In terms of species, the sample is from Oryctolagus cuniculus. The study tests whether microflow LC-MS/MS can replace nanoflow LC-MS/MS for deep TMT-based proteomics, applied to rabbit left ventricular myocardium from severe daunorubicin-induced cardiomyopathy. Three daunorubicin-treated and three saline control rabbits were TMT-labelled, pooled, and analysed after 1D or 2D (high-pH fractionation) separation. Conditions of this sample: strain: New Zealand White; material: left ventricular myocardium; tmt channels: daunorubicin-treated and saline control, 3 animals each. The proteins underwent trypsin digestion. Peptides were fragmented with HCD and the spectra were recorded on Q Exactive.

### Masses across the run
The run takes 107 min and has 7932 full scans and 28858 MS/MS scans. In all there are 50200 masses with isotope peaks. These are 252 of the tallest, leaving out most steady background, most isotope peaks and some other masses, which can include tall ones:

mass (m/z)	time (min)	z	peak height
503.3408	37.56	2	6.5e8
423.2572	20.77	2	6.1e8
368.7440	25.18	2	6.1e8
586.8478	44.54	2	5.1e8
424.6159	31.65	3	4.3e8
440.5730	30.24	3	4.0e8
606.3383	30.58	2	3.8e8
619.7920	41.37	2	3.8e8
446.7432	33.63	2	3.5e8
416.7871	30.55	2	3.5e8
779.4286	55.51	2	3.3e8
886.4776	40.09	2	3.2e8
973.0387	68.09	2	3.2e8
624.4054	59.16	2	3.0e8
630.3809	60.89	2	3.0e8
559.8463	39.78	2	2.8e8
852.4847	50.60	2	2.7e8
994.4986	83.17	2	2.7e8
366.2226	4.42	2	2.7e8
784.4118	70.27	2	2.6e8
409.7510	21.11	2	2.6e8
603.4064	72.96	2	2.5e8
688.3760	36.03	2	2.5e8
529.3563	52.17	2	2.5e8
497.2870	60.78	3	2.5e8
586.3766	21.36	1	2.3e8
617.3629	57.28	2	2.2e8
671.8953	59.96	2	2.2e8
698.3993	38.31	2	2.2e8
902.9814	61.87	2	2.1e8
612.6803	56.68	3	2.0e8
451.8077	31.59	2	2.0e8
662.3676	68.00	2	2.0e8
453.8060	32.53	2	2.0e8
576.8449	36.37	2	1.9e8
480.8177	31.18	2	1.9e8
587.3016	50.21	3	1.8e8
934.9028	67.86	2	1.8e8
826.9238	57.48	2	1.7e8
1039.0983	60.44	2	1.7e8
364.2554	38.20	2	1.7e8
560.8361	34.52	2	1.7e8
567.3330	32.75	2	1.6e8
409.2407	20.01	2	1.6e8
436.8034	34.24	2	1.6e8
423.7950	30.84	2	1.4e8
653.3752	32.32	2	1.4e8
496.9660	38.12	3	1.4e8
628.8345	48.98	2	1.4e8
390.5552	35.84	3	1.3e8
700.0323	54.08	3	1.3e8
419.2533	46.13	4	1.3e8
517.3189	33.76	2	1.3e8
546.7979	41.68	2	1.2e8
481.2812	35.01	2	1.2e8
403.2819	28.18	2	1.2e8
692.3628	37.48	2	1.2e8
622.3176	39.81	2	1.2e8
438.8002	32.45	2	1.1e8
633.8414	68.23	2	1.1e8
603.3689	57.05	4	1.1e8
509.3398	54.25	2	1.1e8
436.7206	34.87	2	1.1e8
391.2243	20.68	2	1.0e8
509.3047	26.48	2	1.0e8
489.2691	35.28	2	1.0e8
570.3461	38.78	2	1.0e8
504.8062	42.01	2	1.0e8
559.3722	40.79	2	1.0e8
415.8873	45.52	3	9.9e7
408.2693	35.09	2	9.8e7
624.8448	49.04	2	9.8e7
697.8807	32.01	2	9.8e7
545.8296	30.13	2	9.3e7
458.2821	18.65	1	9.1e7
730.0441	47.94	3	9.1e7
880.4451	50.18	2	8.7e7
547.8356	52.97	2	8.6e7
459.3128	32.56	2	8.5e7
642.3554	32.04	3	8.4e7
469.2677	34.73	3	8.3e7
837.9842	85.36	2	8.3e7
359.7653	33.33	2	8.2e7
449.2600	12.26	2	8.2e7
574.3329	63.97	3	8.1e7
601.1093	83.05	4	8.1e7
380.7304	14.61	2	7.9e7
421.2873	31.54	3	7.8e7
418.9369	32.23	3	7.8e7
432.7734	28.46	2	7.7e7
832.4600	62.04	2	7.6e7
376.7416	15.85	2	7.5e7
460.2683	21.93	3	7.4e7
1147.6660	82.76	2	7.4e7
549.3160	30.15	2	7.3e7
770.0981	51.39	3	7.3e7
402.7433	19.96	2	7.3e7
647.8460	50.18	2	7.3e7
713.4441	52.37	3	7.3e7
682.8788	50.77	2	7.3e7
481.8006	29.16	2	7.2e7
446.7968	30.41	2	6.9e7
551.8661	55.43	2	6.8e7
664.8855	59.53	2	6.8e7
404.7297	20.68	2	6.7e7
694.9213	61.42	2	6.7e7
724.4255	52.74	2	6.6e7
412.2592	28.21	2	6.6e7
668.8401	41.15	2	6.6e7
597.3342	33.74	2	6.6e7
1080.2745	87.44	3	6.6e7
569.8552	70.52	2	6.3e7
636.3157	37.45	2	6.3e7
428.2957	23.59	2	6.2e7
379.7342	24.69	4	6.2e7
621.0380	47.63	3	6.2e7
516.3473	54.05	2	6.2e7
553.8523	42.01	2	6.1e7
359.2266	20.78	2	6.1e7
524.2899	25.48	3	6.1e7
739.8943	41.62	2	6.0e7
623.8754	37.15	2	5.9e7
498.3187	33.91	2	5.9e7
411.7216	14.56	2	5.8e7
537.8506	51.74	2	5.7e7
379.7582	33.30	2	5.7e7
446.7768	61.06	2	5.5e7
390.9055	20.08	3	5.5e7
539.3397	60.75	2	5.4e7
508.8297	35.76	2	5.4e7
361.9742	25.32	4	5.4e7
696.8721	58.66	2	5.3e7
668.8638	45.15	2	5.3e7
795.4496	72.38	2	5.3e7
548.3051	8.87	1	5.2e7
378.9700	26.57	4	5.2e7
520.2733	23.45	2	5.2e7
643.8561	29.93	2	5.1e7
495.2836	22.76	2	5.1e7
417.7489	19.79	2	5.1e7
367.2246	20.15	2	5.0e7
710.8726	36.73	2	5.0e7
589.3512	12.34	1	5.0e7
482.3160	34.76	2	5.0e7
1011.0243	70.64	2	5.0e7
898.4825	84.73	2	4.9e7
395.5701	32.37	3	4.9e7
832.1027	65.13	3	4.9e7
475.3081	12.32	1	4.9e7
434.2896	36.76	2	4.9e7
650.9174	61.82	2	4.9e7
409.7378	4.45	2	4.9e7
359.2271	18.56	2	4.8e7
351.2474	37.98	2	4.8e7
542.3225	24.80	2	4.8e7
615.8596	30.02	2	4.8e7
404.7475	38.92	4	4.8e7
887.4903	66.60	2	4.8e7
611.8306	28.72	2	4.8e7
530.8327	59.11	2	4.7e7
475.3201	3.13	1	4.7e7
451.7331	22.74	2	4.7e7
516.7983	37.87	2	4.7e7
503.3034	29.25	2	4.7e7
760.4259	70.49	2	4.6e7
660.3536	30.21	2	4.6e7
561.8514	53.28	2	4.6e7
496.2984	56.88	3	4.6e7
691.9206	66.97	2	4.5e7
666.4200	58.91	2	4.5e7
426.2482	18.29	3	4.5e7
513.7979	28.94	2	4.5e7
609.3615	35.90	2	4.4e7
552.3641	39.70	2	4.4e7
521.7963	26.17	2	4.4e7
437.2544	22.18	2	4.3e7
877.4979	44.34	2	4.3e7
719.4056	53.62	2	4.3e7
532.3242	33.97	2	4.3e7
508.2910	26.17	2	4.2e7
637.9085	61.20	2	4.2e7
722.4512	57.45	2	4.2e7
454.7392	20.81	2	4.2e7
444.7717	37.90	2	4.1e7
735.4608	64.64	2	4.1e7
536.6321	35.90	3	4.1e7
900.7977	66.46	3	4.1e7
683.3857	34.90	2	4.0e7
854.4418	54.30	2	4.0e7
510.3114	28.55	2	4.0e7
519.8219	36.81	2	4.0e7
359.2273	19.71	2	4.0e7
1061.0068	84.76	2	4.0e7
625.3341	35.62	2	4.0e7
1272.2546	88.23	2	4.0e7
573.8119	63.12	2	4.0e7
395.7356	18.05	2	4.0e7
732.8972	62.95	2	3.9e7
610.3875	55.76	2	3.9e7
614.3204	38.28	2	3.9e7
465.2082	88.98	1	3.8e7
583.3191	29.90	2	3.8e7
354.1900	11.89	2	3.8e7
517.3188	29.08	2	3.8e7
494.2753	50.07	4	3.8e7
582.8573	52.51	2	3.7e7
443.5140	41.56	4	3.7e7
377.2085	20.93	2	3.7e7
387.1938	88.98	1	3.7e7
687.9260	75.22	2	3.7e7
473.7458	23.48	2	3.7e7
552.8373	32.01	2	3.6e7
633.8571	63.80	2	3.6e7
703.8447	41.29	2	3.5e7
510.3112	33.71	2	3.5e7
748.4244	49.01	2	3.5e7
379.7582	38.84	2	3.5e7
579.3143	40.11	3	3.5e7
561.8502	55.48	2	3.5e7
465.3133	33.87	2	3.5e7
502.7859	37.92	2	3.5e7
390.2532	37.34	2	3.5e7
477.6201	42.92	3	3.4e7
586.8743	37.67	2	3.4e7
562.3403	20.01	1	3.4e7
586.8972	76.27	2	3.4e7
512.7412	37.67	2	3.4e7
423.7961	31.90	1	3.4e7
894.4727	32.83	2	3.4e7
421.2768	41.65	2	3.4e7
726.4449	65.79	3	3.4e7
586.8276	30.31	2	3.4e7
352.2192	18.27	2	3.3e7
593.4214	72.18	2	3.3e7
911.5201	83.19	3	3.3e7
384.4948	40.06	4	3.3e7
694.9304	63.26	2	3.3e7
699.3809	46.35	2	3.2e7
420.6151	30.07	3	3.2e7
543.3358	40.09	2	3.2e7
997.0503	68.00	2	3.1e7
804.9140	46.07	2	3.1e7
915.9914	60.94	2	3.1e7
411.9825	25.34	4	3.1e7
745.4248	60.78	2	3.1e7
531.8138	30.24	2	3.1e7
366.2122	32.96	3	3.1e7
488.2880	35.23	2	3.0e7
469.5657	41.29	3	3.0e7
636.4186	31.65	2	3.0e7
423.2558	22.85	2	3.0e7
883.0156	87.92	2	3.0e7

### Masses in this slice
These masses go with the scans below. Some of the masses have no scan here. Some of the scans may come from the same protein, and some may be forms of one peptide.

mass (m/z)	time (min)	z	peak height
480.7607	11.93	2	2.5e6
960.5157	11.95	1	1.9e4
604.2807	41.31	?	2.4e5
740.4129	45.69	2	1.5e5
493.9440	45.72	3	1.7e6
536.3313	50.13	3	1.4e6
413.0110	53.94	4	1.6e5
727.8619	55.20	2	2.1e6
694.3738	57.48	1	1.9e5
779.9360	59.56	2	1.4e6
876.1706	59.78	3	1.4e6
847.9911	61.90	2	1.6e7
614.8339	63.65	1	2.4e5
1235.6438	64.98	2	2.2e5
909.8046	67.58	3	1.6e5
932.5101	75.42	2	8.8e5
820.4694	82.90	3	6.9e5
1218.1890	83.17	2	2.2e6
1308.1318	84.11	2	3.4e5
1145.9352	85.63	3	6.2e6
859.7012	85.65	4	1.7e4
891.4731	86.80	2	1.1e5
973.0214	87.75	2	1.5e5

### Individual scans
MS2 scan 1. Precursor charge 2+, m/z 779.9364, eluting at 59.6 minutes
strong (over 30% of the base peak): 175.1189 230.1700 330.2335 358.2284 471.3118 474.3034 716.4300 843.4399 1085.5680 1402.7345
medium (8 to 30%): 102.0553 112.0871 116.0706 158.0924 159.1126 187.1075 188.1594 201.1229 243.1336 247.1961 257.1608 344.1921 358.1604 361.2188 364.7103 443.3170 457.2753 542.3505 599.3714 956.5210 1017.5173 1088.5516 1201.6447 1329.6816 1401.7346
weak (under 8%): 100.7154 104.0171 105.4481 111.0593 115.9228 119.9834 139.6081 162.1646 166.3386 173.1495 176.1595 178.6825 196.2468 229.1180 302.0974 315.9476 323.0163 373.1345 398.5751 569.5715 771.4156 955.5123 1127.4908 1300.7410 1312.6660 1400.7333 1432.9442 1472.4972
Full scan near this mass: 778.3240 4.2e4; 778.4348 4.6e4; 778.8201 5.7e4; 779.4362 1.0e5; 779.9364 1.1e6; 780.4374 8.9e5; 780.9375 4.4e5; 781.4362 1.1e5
Best hit: [+229.1629]-QLAGEDLEISVR
Probability: 0.99
Annotation: 175.1189 [y1], 361.2188 [y3], 474.3034 [y4], 716.4300 [y6], 1017.5173 [y9], 1088.5516 [y10], 1201.6447 [y11], 358.2284 [b1], 471.3118 [b2], 542.3505 [b3], 599.3714 [b4], 843.4399 [b6], 956.5210 [b7], 1085.5680 [b8], 158.0924 [y1-NH3], 257.1608 [y2-NH3], 344.1921 [y3-NH3], 457.2753 [y4-NH3], 330.2335 [a1], 443.3170 [a2], 771.4156 [p-NH3^2], 159.1126 [int SV-CO], 187.1075 [int SV], 201.1229 [int IS], 229.1180 [int DL], 243.1336 [int LE], 302.0974 [int GED], 358.1604 [int EDL], 373.1345 [int AGED], 102.0553 [imm(E)], 112.0871 [imm(R-NH3)], 230.1700 [tag ion]

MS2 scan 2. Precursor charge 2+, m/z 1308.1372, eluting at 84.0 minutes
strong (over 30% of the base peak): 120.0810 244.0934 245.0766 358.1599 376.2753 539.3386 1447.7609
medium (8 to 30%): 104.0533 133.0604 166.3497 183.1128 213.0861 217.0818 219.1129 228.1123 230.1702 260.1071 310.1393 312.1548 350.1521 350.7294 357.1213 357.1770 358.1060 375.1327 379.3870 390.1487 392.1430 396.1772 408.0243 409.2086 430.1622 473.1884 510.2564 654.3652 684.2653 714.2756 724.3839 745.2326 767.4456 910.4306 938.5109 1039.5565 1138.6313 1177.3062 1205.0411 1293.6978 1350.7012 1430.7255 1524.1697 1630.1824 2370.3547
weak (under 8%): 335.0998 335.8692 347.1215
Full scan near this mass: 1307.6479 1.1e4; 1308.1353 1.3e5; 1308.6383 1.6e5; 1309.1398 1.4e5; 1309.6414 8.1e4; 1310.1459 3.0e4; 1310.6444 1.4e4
Best hit: DEIDQMFAAFPPDVTGNLDYK[+229.1629]
Probability: 0.99
Annotation: 376.2753 [y1], 539.3386 [y2], 654.3652 [y3], 767.4456 [y4], 938.5109 [y6], 1039.5565 [y7], 1138.6313 [y8], 1350.7012 [y10], 1447.7609 [y11], 724.3839 [y11^2], 245.0766 [b2], 358.1599 [b3], 473.1884 [b4], 1430.7255 [y11-NH3], 714.2756 [b6-H2O], 217.0818 [a2], 213.0861 [int PD], 219.1129 [int FA], 244.0934 [int DQ], 260.1071 [int QM], 310.1393 [int PPD], 312.1548 [int PDV], 350.1521 [int MFA], 357.1770 [int IDQ], 375.1327 [int DQM], 409.2086 [int PPDV], 510.2564 [int PPDVT], 104.0533 [imm(M)], 120.0810 [imm(F)], 230.1702 [tag ion]

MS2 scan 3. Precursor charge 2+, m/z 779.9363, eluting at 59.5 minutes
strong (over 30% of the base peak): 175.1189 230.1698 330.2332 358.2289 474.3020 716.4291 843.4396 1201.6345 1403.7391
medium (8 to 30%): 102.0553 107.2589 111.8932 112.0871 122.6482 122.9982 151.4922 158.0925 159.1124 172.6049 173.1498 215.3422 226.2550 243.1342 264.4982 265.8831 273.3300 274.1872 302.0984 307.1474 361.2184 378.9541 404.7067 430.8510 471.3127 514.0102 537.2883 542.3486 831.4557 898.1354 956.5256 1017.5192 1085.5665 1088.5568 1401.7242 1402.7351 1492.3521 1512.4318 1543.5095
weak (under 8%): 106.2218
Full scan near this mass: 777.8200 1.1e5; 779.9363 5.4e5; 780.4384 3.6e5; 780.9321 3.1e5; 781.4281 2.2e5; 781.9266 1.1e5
Same precursor as scan 1 and at about the same time. Shared peaks include scan 1's b8, y1, y3, y4, y6, y9, y10 and y11.
Best hit: [+229.1629]-QLAGEDLEISVR
Probability: 0.99
Annotation: 175.1189 [y1], 274.1872 [y2], 361.2184 [y3], 474.3020 [y4], 716.4291 [y6], 831.4557 [y7], 1017.5192 [y9], 1088.5568 [y10], 1201.6345 [y11], 358.2289 [b1], 471.3127 [b2], 542.3486 [b3], 843.4396 [b6], 956.5256 [b7], 1085.5665 [b8], 158.0925 [y1-NH3], 330.2332 [a1], 243.1342 [int LE], 302.0984 [int GED], 102.0553 [imm(E)], 112.0871 [imm(R-NH3)], 230.1698 [tag ion]

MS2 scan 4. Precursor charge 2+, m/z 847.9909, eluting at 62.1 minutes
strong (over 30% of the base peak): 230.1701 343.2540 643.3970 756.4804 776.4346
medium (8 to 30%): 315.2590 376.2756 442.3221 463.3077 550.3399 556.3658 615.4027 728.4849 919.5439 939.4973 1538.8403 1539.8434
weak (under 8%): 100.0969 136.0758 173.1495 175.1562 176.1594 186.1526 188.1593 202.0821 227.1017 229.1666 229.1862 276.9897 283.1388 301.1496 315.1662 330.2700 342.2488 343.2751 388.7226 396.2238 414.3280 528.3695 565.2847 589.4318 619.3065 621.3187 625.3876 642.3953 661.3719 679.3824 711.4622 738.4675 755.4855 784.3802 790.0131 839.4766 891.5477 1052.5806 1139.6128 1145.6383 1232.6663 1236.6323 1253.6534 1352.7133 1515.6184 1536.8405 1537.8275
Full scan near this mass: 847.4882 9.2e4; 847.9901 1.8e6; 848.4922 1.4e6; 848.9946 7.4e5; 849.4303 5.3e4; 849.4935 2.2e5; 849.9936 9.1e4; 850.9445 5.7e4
Best hit: [+229.1629]-LVNSLYPESSK[+229.1629]
Probability: 0.99
Annotation: 376.2756 [y1], 463.3077 [y2], 550.3399 [y3], 679.3824 [y4], 776.4346 [y5], 388.7226 [y5^2], 939.4973 [y6], 1052.5806 [y7], 1139.6128 [y8], 1253.6534 [y9], 1352.7133 [y10], 343.2540 [b1], 442.3221 [b2], 556.3658 [b3], 643.3970 [b4], 756.4804 [b5], 919.5439 [b6], 1145.6383 [b8], 1232.6663 [b9], 661.3719 [y4-H2O], 1236.6323 [y9-NH3], 625.3876 [b4-H2O], 738.4675 [b5-H2O], 315.2590 [a1], 414.3280 [a2], 528.3695 [a3], 615.4027 [a4], 728.4849 [a5], 891.5477 [a6], 839.4766 [p-NH3^2], 202.0821 [int NS], 227.1017 [int PE], 283.1388 [int VNS-H2O], 301.1496 [int VNS], 315.1662 [int NSL], 136.0758 [imm(Y)], 230.1701 [tag ion]

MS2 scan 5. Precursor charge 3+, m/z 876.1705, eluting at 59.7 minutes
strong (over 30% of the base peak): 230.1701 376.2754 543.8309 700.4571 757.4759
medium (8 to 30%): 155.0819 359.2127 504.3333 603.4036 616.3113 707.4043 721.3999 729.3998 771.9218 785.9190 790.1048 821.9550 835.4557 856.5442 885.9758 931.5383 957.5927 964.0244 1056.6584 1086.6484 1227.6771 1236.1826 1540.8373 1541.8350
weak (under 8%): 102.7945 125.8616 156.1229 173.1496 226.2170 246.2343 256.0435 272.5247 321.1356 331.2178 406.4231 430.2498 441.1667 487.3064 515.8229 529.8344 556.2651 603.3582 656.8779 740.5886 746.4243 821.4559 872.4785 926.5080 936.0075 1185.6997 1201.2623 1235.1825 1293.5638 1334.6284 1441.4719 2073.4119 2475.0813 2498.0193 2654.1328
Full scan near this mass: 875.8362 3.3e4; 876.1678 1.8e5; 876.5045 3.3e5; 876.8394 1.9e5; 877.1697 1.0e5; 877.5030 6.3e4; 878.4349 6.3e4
Best hit: [+229.1629]-EAGELK[+229.1629]PEEEVTVGPVQK[+229.1629]
Probability: 0.99
Annotation: 376.2754 [y1], 504.3333 [y2], 603.4036 [y3], 700.4571 [y4], 757.4759 [y5], 856.5442 [y6], 957.5927 [y7], 1056.6584 [y8], 1185.6997 [y9], 1540.8373 [y12], 359.2127 [b1], 430.2498 [b2], 616.3113 [b4], 729.3998 [b5], 1086.6484 [b6], 543.8309 [b6^2], 656.8779 [b8^2], 721.3999 [b9^2], 785.9190 [b10^2], 835.4557 [b11^2], 885.9758 [b12^2], 964.0244 [b14^2], 487.3064 [y2-NH3], 926.5080 [b13-H2O^2], 331.2178 [a1], 155.0819 [int GP], 230.1701 [tag ion], 1541.8350 [y12 isotope]

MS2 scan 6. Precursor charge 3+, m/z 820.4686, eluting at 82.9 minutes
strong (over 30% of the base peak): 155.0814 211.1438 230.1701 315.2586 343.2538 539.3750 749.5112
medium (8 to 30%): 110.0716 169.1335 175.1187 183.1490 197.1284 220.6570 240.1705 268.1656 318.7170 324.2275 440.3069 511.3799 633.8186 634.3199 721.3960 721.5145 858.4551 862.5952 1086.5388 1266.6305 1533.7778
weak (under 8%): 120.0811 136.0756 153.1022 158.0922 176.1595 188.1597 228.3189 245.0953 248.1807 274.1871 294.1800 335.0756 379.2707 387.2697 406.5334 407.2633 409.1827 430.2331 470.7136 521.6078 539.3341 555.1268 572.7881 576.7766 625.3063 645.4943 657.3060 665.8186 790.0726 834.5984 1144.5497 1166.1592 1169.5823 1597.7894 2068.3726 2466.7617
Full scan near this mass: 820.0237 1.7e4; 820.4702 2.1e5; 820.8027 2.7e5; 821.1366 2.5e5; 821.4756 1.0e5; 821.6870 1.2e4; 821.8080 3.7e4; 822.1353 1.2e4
Best hit: [+229.1629]-IPVPILPGLPM[+15.9949]NNHGNYIVR
Probability: 0.99
Annotation: 175.1187 [y1], 274.1871 [y2], 387.2697 [y3], 721.3960 [y6], 858.4551 [y7], 1086.5388 [y9], 665.8186 [y11^2], 1597.7894 [y14], 343.2538 [b1], 440.3069 [b2], 539.3750 [b3], 749.5112 [b5], 862.5952 [b6], 158.0922 [y1-NH3], 1169.5823 [y10-CH4SO], 1266.6305 [y11-CH4SO], 633.8186 [y11-CH4SO^2], 657.3060 [y11-NH3^2], 315.2586 [a1], 511.3799 [a3], 721.5145 [a5], 834.5984 [a6], 155.0814 [int PG], 169.1335 [int PV-CO], 183.1490 [int PI-CO], 197.1284 [int PV], 211.1438 [int PI], 245.0953 [int PM[+15.9949]], 268.1656 [int LPG], 294.1800 [int PVP], 324.2275 [int PIL], 407.2633 [int PVPI], 110.0716 [imm(H)], 136.0756 [imm(Y)], 230.1701 [tag ion], 634.3199 [y11-CH4SO^2 isotope]

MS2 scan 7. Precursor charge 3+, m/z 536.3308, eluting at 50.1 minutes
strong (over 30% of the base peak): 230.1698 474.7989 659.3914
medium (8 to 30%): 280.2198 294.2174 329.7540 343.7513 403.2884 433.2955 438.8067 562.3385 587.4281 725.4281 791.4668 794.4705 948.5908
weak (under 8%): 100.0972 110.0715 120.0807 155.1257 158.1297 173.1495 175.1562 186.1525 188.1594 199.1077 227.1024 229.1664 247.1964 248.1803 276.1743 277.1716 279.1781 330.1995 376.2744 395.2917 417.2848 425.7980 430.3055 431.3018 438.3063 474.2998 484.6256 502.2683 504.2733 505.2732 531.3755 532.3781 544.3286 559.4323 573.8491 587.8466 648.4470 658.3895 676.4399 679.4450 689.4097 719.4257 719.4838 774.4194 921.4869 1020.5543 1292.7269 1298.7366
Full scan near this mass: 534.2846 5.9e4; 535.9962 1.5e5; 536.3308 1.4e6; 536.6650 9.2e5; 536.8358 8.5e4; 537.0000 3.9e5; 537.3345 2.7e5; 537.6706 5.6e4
Best hit: [+229.1629]-K[+229.1629]VFDPEGK[+229.1629]
Probability: 0.99
Annotation: 376.2744 [y1], 433.2955 [y2], 562.3385 [y3], 659.3914 [y4], 330.1995 [y4^2], 774.4194 [y5], 921.4869 [y6], 1020.5543 [y7], 587.4281 [b1], 294.2174 [b1^2], 343.7513 [b2^2], 417.2848 [b3^2], 948.5908 [b4], 474.7989 [b4^2], 587.8466 [b6^2], 544.3286 [y3-H2O], 502.2683 [y7-NH3^2], 559.4323 [a1], 199.1077 [int PE-CO], 227.1024 [int PE], 120.0807 [imm(F)], 230.1698 [tag ion]

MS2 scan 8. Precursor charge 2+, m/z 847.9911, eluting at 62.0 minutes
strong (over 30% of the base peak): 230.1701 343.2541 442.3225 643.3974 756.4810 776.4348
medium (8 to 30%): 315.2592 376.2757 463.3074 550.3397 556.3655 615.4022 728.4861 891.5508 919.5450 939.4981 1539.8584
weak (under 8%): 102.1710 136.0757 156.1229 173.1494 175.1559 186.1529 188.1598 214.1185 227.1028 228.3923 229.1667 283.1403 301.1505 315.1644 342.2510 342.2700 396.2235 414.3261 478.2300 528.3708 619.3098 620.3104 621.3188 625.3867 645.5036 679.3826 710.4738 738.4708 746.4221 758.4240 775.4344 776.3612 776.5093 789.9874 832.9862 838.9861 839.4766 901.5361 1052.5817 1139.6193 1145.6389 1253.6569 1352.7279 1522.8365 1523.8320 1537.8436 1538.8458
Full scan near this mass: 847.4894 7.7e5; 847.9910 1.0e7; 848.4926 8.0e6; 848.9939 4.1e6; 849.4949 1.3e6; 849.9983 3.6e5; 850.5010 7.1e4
Same precursor as scan 4 and at about the same time. The peaks in common include that scan's y3, y4, y5, y6, y7, y8, y9 and y10.
Best hit: [+229.1629]-LVNSLYPESSK[+229.1629]
Probability: 0.99
Annotation: 376.2757 [y1], 463.3074 [y2], 550.3397 [y3], 679.3826 [y4], 776.4348 [y5], 939.4981 [y6], 1052.5817 [y7], 1139.6193 [y8], 1253.6569 [y9], 1352.7279 [y10], 343.2541 [b1], 442.3225 [b2], 556.3655 [b3], 643.3974 [b4], 756.4810 [b5], 919.5450 [b6], 1145.6389 [b8], 758.4240 [y5-H2O], 625.3867 [b4-H2O], 738.4708 [b5-H2O], 901.5361 [b6-H2O], 315.2592 [a1], 414.3261 [a2], 528.3708 [a3], 615.4022 [a4], 728.4861 [a5], 891.5508 [a6], 838.9861 [p-H2O^2], 839.4766 [p-NH3^2], 214.1185 [int VN], 227.1028 [int PE], 283.1403 [int VNS-H2O], 301.1505 [int VNS], 315.1644 [int NSL], 478.2300 [int NSLY], 136.0757 [imm(Y)], 230.1701 [tag ion]

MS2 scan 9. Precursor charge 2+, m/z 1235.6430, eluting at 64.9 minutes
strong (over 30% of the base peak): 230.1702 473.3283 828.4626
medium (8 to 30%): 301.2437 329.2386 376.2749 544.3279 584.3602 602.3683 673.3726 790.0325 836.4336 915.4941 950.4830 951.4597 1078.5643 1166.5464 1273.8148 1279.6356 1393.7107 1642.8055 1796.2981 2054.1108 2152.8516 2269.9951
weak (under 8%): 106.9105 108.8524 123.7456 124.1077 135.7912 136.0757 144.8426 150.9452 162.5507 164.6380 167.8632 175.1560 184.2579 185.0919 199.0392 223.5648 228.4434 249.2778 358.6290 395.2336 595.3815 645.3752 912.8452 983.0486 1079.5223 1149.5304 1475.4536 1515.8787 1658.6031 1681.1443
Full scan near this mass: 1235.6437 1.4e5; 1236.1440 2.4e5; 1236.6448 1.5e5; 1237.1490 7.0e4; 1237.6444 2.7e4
Best hit: [+229.1629]-VTNEYNESLLYSPEEPK[+229.1629]
Probability: 0.99
Annotation: 376.2749 [y1], 473.3283 [y2], 602.3683 [y3], 828.4626 [y5], 915.4941 [y6], 1078.5643 [y7], 329.2386 [b1], 544.3279 [b3], 673.3726 [b4], 836.4336 [b5], 950.4830 [b6], 1079.5223 [b7], 1166.5464 [b8], 1279.6356 [b9], 1642.8055 [b12], 584.3602 [y3-H2O], 1149.5304 [b8-NH3], 301.2437 [a1], 645.3752 [a4], 185.0919 [int SP], 136.0757 [imm(Y)], 230.1702 [tag ion]

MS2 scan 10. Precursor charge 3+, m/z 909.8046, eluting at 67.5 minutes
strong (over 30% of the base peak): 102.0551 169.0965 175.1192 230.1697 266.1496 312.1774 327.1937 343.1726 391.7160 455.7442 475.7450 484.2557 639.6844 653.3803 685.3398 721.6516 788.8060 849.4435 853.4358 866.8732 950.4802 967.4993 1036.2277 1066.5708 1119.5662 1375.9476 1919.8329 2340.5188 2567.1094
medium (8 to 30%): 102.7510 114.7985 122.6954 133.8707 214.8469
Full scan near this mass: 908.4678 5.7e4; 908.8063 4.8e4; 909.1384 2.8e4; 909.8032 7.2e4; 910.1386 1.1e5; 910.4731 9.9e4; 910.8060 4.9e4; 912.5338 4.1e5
Best hit: [+229.1629]-TPPGAEAGGVILDDSPAPPAPFEHR
Probability: 0.90
Annotation: 175.1192 [y1], 312.1774 [y2], 685.3398 [y5], 343.1726 [y5^2], 853.4358 [y7], 950.4802 [y8], 475.7450 [y8^2], 653.3803 [b5], 967.4993 [b9], 1066.5708 [b10], 169.0965 [int PA], 266.1496 [int PAP], 102.0551 [imm(E)], 230.1697 [tag ion]

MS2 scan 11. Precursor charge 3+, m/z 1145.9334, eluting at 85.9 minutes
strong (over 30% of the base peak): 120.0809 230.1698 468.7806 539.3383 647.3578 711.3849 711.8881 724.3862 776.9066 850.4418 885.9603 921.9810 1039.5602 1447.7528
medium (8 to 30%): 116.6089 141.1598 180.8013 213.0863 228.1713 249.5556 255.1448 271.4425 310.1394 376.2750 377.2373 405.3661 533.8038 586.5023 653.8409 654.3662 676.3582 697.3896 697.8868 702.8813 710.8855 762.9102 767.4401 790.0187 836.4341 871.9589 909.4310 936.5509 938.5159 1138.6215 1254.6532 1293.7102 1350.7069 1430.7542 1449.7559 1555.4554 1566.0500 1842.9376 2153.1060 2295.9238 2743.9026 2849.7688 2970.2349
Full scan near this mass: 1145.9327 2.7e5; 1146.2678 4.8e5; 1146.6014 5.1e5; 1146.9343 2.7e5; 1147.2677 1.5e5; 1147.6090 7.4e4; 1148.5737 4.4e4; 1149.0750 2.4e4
Against scan 2, this peptide measures about 820.52 Da heavier. The peaks in common include scan 2's y3, y4, y6, y7, y8, y10, y11 and y11^2. Shifted by that mass: that scan's b4 to 1293.7102 (b7 here).
Best hit: [+229.1629]-FSK[+229.1629]DEIDQMFAAFPPDVTGNLDYK[+229.1629]
Probability: 0.99
Annotation: 376.2750 [y1], 539.3383 [y2], 654.3662 [y3], 767.4401 [y4], 938.5159 [y6], 1039.5602 [y7], 1138.6215 [y8], 1350.7069 [y10], 1447.7528 [y11], 724.3862 [y11^2], 377.2373 [b1], 936.5509 [b4], 468.7806 [b4^2], 1293.7102 [b7], 647.3578 [b7^2], 711.3849 [b8^2], 776.9066 [b9^2], 850.4418 [b10^2], 885.9603 [b11^2], 702.8813 [b8-NH3^2], 213.0863 [int PD], 310.1394 [int PPD], 120.0809 [imm(F)], 230.1698 [tag ion], 711.8881 [b8^2 isotope]

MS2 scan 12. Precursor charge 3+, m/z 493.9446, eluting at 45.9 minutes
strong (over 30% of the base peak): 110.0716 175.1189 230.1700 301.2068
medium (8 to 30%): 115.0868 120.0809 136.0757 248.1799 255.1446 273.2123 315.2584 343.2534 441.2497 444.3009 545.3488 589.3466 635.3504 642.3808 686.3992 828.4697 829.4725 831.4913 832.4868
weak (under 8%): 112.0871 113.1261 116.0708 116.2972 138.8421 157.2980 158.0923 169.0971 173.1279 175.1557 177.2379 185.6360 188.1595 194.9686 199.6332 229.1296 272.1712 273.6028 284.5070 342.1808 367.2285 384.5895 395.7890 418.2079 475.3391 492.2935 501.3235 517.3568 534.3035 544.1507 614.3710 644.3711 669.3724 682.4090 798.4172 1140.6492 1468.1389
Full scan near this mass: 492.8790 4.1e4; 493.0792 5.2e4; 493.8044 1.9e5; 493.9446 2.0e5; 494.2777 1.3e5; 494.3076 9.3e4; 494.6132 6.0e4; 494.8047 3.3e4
Best hit: [+229.1629]-ITTHYTVYPR
Probability: 0.99
Annotation: 175.1189 [y1], 272.1712 [y2], 534.3035 [y4], 635.3504 [y5], 798.4172 [y6], 343.2534 [b1], 444.3009 [b2], 545.3488 [b3], 682.4090 [b4], 158.0923 [y1-NH3], 255.1446 [y2-NH3], 418.2079 [y3-NH3], 315.2584 [a1], 517.3568 [a3], 110.0716 [imm(H)], 112.0871 [imm(R-NH3)], 136.0757 [imm(Y)], 230.1700 [tag ion]

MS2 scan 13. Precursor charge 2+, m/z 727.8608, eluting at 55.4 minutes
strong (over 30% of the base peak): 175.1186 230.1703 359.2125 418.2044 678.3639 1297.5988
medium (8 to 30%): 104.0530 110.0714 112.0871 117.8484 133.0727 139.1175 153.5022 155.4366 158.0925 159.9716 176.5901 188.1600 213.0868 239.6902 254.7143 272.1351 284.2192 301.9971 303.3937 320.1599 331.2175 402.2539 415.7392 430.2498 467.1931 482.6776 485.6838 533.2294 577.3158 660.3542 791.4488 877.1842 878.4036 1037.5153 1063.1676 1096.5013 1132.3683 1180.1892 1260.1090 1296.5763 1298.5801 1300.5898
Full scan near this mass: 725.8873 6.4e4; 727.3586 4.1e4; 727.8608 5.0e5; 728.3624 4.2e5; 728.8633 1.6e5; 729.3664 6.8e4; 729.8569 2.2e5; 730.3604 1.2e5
Best hit: [+229.1629]-EAFTIMDQN[+0.9840]R
Probability: 0.65
Alternative assignments: [+229.1629]-EAFTIMDQ[+0.9840]NR (0.30)
Too few site-determining ions to place the modification firmly.
Annotation, assuming the first: 175.1186 [y1], 418.2044 [y3], 533.2294 [y4], 878.4036 [y7], 1096.5013 [y9], 359.2125 [b1], 430.2498 [b2], 577.3158 [b3], 678.3639 [b4], 791.4488 [b5], 1037.5153 [b7], 158.0925 [y1-NH3], 272.1351 [y2-H2O], 660.3542 [b4-H2O], 331.2175 [a1], 402.2539 [a2], 320.1599 [int AFT], 104.0530 [imm(M)], 112.0871 [imm(R-NH3)], 230.1703 [tag ion]

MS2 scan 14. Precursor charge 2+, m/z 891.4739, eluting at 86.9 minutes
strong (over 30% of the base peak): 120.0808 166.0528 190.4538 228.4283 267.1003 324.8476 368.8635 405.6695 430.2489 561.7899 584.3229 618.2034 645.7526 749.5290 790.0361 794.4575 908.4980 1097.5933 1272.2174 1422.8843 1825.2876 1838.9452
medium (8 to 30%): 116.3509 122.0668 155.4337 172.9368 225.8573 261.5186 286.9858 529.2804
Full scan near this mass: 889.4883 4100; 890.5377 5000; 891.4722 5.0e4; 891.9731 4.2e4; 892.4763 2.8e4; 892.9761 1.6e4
Best hit: [+229.1629]-EAPGPINFTVFLTM[+15.9949]
Probability: 0.90
Annotation: 166.0528 [y1], 267.1003 [y2], 430.2489 [b2], 584.3229 [b4], 794.4575 [b6], 908.4980 [b7], 120.0808 [imm(F)]

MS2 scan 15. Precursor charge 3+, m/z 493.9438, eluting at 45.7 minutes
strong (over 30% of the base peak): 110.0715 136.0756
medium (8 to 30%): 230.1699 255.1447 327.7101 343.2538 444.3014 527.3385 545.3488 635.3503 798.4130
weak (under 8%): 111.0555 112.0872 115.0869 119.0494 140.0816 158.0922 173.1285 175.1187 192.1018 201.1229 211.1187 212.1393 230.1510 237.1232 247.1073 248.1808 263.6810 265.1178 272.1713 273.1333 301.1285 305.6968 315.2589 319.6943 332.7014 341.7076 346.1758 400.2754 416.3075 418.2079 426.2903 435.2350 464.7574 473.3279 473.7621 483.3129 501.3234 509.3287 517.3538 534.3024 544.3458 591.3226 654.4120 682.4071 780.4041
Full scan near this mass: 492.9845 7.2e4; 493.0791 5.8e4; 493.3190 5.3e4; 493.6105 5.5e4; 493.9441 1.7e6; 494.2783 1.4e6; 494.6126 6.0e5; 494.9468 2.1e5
The same precursor as scan 12 and at about the same time. Shared peaks include scan 12's b2, b3, b4, y1, y2, y4, y5 and y6.
Best hit: [+229.1629]-ITTHYTVYPR
Probability: 0.99
Annotation: 175.1187 [y1], 272.1713 [y2], 435.2350 [y3], 534.3024 [y4], 635.3503 [y5], 798.4130 [y6], 346.1758 [y8^3], 343.2538 [b1], 444.3014 [b2], 545.3488 [b3], 682.4071 [b4], 341.7076 [b4^2], 473.7621 [b6^2], 158.0922 [y1-NH3], 255.1447 [y2-NH3], 418.2079 [y3-NH3], 780.4041 [y6-H2O], 426.2903 [b2-H2O], 527.3385 [b3-H2O], 332.7014 [b4-H2O^2], 464.7574 [b6-H2O^2], 315.2589 [a1], 416.3075 [a2], 517.3538 [a3], 654.4120 [a4], 173.1285 [int TV-CO], 201.1229 [int TV], 237.1232 [int YT-CO], 247.1073 [int YT-H2O], 265.1178 [int YT], 273.1333 [int HY-CO], 301.1285 [int HY], 110.0715 [imm(H)], 112.0872 [imm(R-NH3)], 136.0756 [imm(Y)], 230.1699 [tag ion]

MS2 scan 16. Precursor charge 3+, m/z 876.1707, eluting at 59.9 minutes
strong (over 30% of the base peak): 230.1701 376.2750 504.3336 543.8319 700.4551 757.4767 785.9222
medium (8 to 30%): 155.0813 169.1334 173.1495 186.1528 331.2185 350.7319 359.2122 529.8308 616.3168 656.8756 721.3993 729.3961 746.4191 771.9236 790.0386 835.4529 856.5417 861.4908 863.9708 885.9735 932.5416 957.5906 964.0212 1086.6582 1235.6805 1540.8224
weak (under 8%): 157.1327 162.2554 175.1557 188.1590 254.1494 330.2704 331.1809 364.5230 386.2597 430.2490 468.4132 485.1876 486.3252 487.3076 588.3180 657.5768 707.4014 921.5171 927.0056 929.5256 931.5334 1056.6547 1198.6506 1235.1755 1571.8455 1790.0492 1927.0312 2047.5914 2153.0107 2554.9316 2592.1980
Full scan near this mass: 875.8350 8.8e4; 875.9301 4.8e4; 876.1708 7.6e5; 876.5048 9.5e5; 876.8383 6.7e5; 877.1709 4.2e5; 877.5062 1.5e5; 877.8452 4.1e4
Same precursor as scan 5 and at about the same time. The peaks in common include scan 5's y1, y2, y4, y5, y6, y7, y8 and y12.
Best hit: [+229.1629]-EAGELK[+229.1629]PEEEVTVGPVQK[+229.1629]
Probability: 0.99
Annotation: 376.2750 [y1], 504.3336 [y2], 700.4551 [y4], 350.7319 [y4^2], 757.4767 [y5], 856.5417 [y6], 957.5906 [y7], 1056.6547 [y8], 1540.8224 [y12], 359.2122 [b1], 430.2490 [b2], 616.3168 [b4], 729.3961 [b5], 1086.6582 [b6], 543.8319 [b6^2], 656.8756 [b8^2], 721.3993 [b9^2], 785.9222 [b10^2], 835.4529 [b11^2], 885.9735 [b12^2], 1927.0312 [b14], 964.0212 [b14^2], 486.3252 [y2-H2O], 487.3076 [y2-NH3], 927.0056 [b13-NH3^2], 331.2185 [a1], 588.3180 [a4], 155.0813 [int GP], 254.1494 [int VGP], 485.1876 [int PEEE], 230.1701 [tag ion]

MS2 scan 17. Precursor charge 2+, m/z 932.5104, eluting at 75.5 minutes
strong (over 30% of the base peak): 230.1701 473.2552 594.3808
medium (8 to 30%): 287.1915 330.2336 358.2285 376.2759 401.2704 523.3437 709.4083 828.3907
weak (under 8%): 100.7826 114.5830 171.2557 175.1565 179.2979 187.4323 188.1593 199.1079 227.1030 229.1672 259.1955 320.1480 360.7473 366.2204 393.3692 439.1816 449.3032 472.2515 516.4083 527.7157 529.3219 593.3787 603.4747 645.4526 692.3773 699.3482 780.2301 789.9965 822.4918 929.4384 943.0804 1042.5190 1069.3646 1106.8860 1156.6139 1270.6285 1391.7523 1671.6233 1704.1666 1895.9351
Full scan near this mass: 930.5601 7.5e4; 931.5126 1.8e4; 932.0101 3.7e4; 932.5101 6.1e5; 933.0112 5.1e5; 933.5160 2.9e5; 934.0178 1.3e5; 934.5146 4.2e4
Best hit: [+229.1629]-GADPEETILN[+0.9840]AFK[+229.1629]
Probability: 0.99
Annotation: 376.2759 [y1], 523.3437 [y2], 594.3808 [y3], 709.4083 [y4], 822.4918 [y5], 1391.7523 [y10], 287.1915 [b1], 358.2285 [b2], 473.2552 [b3], 699.3482 [b5], 828.3907 [b6], 929.4384 [b7], 1042.5190 [b8], 1270.6285 [b10], 692.3773 [y4-NH3], 259.1955 [a1], 330.2336 [a2], 199.1079 [int PE-CO], 227.1030 [int PE], 230.1701 [tag ion]

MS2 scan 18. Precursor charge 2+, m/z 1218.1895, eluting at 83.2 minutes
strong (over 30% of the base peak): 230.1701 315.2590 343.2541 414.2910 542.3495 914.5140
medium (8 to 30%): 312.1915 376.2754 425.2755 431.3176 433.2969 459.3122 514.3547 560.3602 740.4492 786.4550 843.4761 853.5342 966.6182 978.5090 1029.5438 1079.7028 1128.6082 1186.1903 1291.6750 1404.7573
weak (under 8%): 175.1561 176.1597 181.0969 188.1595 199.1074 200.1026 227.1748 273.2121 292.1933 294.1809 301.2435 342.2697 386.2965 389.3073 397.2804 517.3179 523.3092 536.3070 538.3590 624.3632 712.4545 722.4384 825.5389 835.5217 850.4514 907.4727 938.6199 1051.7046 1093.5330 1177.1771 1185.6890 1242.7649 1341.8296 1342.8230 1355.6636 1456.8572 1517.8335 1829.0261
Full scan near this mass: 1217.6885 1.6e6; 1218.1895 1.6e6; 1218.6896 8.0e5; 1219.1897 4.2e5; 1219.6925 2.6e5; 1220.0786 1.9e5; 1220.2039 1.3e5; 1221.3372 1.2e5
Best hit: [+229.1629]-IAQPTLLLYVDAGPETM[+15.9949]K[+229.1629] at M+1
Probability: 0.99
Annotation: 376.2754 [y1], 523.3092 [y2], 624.3632 [y3], 850.4514 [y5], 907.4727 [y6], 978.5090 [y7], 1093.5330 [y8], 1355.6636 [y10], 343.2541 [b1], 414.2910 [b2], 542.3495 [b3], 740.4492 [b5], 853.5342 [b6], 966.6182 [b7], 1079.7028 [b8], 1242.7649 [b9], 1341.8296 [b10], 1456.8572 [b11], 459.3122 [y2-CH4SO], 560.3602 [y3-CH4SO], 786.4550 [y5-CH4SO], 843.4761 [y6-CH4SO], 914.5140 [y7-CH4SO], 1029.5438 [y8-CH4SO], 1128.6082 [y9-CH4SO], 1291.6750 [y10-CH4SO], 1404.7573 [y11-CH4SO], 1517.8335 [y12-CH4SO], 1829.0261 [y15-CH4SO], 722.4384 [b5-H2O], 835.5217 [b6-H2O], 315.2590 [a1], 386.2965 [a2], 514.3547 [a3], 712.4545 [a5], 825.5389 [a6], 938.6199 [a7], 1051.7046 [a8], 1185.6890 [p-CH4SO^2], 181.0969 [int PT-H2O], 199.1074 [int PT], 200.1026 [int AQ], 227.1748 [int LL], 294.1809 [int PTL-H2O], 312.1915 [int PTL], 425.2755 [int PTLL], 538.3590 [int PTLLL], 230.1701 [tag ion], 1186.1903 [p-CH4SO^2 isotope], 1342.8230 [b10 isotope]

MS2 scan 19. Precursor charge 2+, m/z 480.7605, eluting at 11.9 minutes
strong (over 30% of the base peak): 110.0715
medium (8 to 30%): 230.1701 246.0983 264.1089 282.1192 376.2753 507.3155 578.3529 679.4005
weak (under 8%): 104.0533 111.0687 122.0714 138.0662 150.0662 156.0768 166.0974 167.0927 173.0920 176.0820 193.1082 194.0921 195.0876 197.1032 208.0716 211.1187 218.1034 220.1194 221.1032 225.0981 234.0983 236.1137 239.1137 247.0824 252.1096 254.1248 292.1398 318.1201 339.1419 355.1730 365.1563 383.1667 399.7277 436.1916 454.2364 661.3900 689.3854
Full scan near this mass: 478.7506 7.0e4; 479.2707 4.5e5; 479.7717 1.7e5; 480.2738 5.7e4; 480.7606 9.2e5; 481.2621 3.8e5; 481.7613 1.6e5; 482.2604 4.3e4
Best hit: GSHTAMK[+229.1629]
Probability: 0.95
Annotation: 376.2753 [y1], 507.3155 [y2], 578.3529 [y3], 679.4005 [y4], 282.1192 [b3], 383.1667 [b4], 661.3900 [y4-H2O], 399.7277 [y5-H2O^2], 264.1089 [b3-H2O], 365.1563 [b4-H2O], 436.1916 [b5-H2O], 254.1248 [a3], 355.1730 [a4], 173.0920 [int TA], 197.1032 [int SH-CO], 211.1187 [int HT-CO], 221.1032 [int HT-H2O], 225.0981 [int SH], 239.1137 [int HT], 104.0533 [imm(M)], 110.0715 [imm(H)], 230.1701 [tag ion]

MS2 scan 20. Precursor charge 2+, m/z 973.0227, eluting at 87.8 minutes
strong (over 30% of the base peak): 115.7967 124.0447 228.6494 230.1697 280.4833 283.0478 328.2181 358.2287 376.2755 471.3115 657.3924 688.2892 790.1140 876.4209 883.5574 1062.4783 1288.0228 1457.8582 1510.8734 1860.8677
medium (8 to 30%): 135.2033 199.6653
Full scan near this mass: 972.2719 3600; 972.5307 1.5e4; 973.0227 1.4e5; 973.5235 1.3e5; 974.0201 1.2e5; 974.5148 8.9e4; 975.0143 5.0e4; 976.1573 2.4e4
Best hit: [+229.1629]-GALWILGEYC[+45.9877]STK[+229.1629]
Probability: 0.99
Annotation: 376.2755 [y1], 876.4209 [y5], 1062.4783 [y7], 358.2287 [b2], 471.3115 [b3], 657.3924 [b4], 883.5574 [b6], 230.1697 [tag ion]

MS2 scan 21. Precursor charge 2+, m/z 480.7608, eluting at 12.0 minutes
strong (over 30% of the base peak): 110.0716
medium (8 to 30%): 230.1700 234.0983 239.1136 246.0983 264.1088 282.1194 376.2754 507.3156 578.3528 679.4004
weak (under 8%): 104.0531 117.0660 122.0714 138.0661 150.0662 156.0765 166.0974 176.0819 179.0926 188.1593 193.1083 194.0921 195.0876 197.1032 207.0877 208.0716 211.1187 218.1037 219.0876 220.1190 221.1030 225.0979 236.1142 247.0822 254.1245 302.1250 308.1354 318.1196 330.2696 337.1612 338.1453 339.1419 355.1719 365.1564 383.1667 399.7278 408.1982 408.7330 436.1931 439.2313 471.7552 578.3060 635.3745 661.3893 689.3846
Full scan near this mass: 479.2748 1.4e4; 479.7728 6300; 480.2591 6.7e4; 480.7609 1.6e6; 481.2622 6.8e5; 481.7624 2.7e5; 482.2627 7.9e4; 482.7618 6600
The same precursor as scan 19 and at about the same time. Recurring here: that scan's b3, b4, y1, y2, y3 and y4.
Best hit: GSHTAMK[+229.1629]
Probability: 0.98
Annotation: 376.2754 [y1], 507.3156 [y2], 578.3528 [y3], 679.4004 [y4], 408.7330 [y5^2], 282.1194 [b3], 383.1667 [b4], 661.3893 [y4-H2O], 399.7278 [y5-H2O^2], 264.1088 [b3-H2O], 365.1564 [b4-H2O], 436.1931 [b5-H2O], 117.0660 [a2], 254.1245 [a3], 355.1719 [a4], 471.7552 [p-H2O^2], 197.1032 [int SH-CO], 207.0877 [int SH-H2O], 211.1187 [int HT-CO], 221.1030 [int HT-H2O], 225.0979 [int SH], 239.1136 [int HT], 104.0531 [imm(M)], 110.0716 [imm(H)], 230.1700 [tag ion]

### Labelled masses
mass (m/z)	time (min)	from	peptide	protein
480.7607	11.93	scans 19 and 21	GSHTAMK[+229.1629]	ETFDH
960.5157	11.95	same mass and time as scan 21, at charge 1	GSHTAMK[+229.1629]	ETFDH
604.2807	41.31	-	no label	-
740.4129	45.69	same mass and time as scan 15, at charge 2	[+229.1629]-ITTHYTVYPR	ETFDH
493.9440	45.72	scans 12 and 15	[+229.1629]-ITTHYTVYPR	ETFDH
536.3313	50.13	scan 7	[+229.1629]-K[+229.1629]VFDPEGK[+229.1629]	MYL2
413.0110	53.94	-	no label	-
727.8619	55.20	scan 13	[+229.1629]-EAFTIMDQN[+0.9840]R (site uncertain)	MYL2
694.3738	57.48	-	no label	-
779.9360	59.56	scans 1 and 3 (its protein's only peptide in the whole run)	[+229.1629]-QLAGEDLEISVR	CAPN1 (rests on one peptide)
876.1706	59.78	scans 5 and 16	[+229.1629]-EAGELK[+229.1629]PEEEVTVGPVQK[+229.1629]	COPB1
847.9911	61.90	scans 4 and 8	[+229.1629]-LVNSLYPESSK[+229.1629]	Transgelin (G1T2C4)
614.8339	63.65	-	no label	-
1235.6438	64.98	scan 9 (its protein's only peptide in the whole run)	[+229.1629]-VTNEYNESLLYSPEEPK[+229.1629]	NADK2 (rests on one peptide)
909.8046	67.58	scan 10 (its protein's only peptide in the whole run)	[+229.1629]-TPPGAEAGGVILDDSPAPPAPFEHR	MYLK3 (rests on one peptide)
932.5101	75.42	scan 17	[+229.1629]-GADPEETILN[+0.9840]AFK[+229.1629]	MYL2
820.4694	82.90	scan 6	[+229.1629]-IPVPILPGLPM[+15.9949]NNHGNYIVR	ETFDH
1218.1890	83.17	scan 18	[+229.1629]-IAQPTLLLYVDAGPETM[+15.9949]K[+229.1629] at M+1	a variant or close relative of AK1
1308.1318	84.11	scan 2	DEIDQMFAAFPPDVTGNLDYK[+229.1629]	MYL2
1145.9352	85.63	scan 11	[+229.1629]-FSK[+229.1629]DEIDQMFAAFPPDVTGNLDYK[+229.1629]	MYL2
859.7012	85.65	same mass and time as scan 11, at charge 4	[+229.1629]-FSK[+229.1629]DEIDQMFAAFPPDVTGNLDYK[+229.1629]	MYL2
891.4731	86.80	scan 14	[+229.1629]-EAPGPINFTVFLTM[+15.9949]	MYL2
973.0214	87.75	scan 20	[+229.1629]-GALWILGEYC[+45.9877]STK[+229.1629]	COPB1

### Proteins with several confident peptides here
- Scans 2, 7, 11, 13, 14 and 17: 6 peptides of Myosin regulatory light chain 2, ventricular/cardiac muscle isoform (MYL2, Q7M2V4). These scans cover residues 31-40, 72-85, 92-111 and 130-153 of its 165 residues.
- Scans 5, 16 and 20: 2 peptides of Coatomer subunit beta (COPB1, G1SDA4). These scans cover residues 457-469 and 496-513 of its 953 residues.
- Scans 6, 12, 15, 19 and 21: 3 peptides of Electron transfer flavoprotein-ubiquinone oxidoreductase (ETFDH, U3KM78). These scans cover residues 42-51, 156-175 and 399-405 of its 617 residues.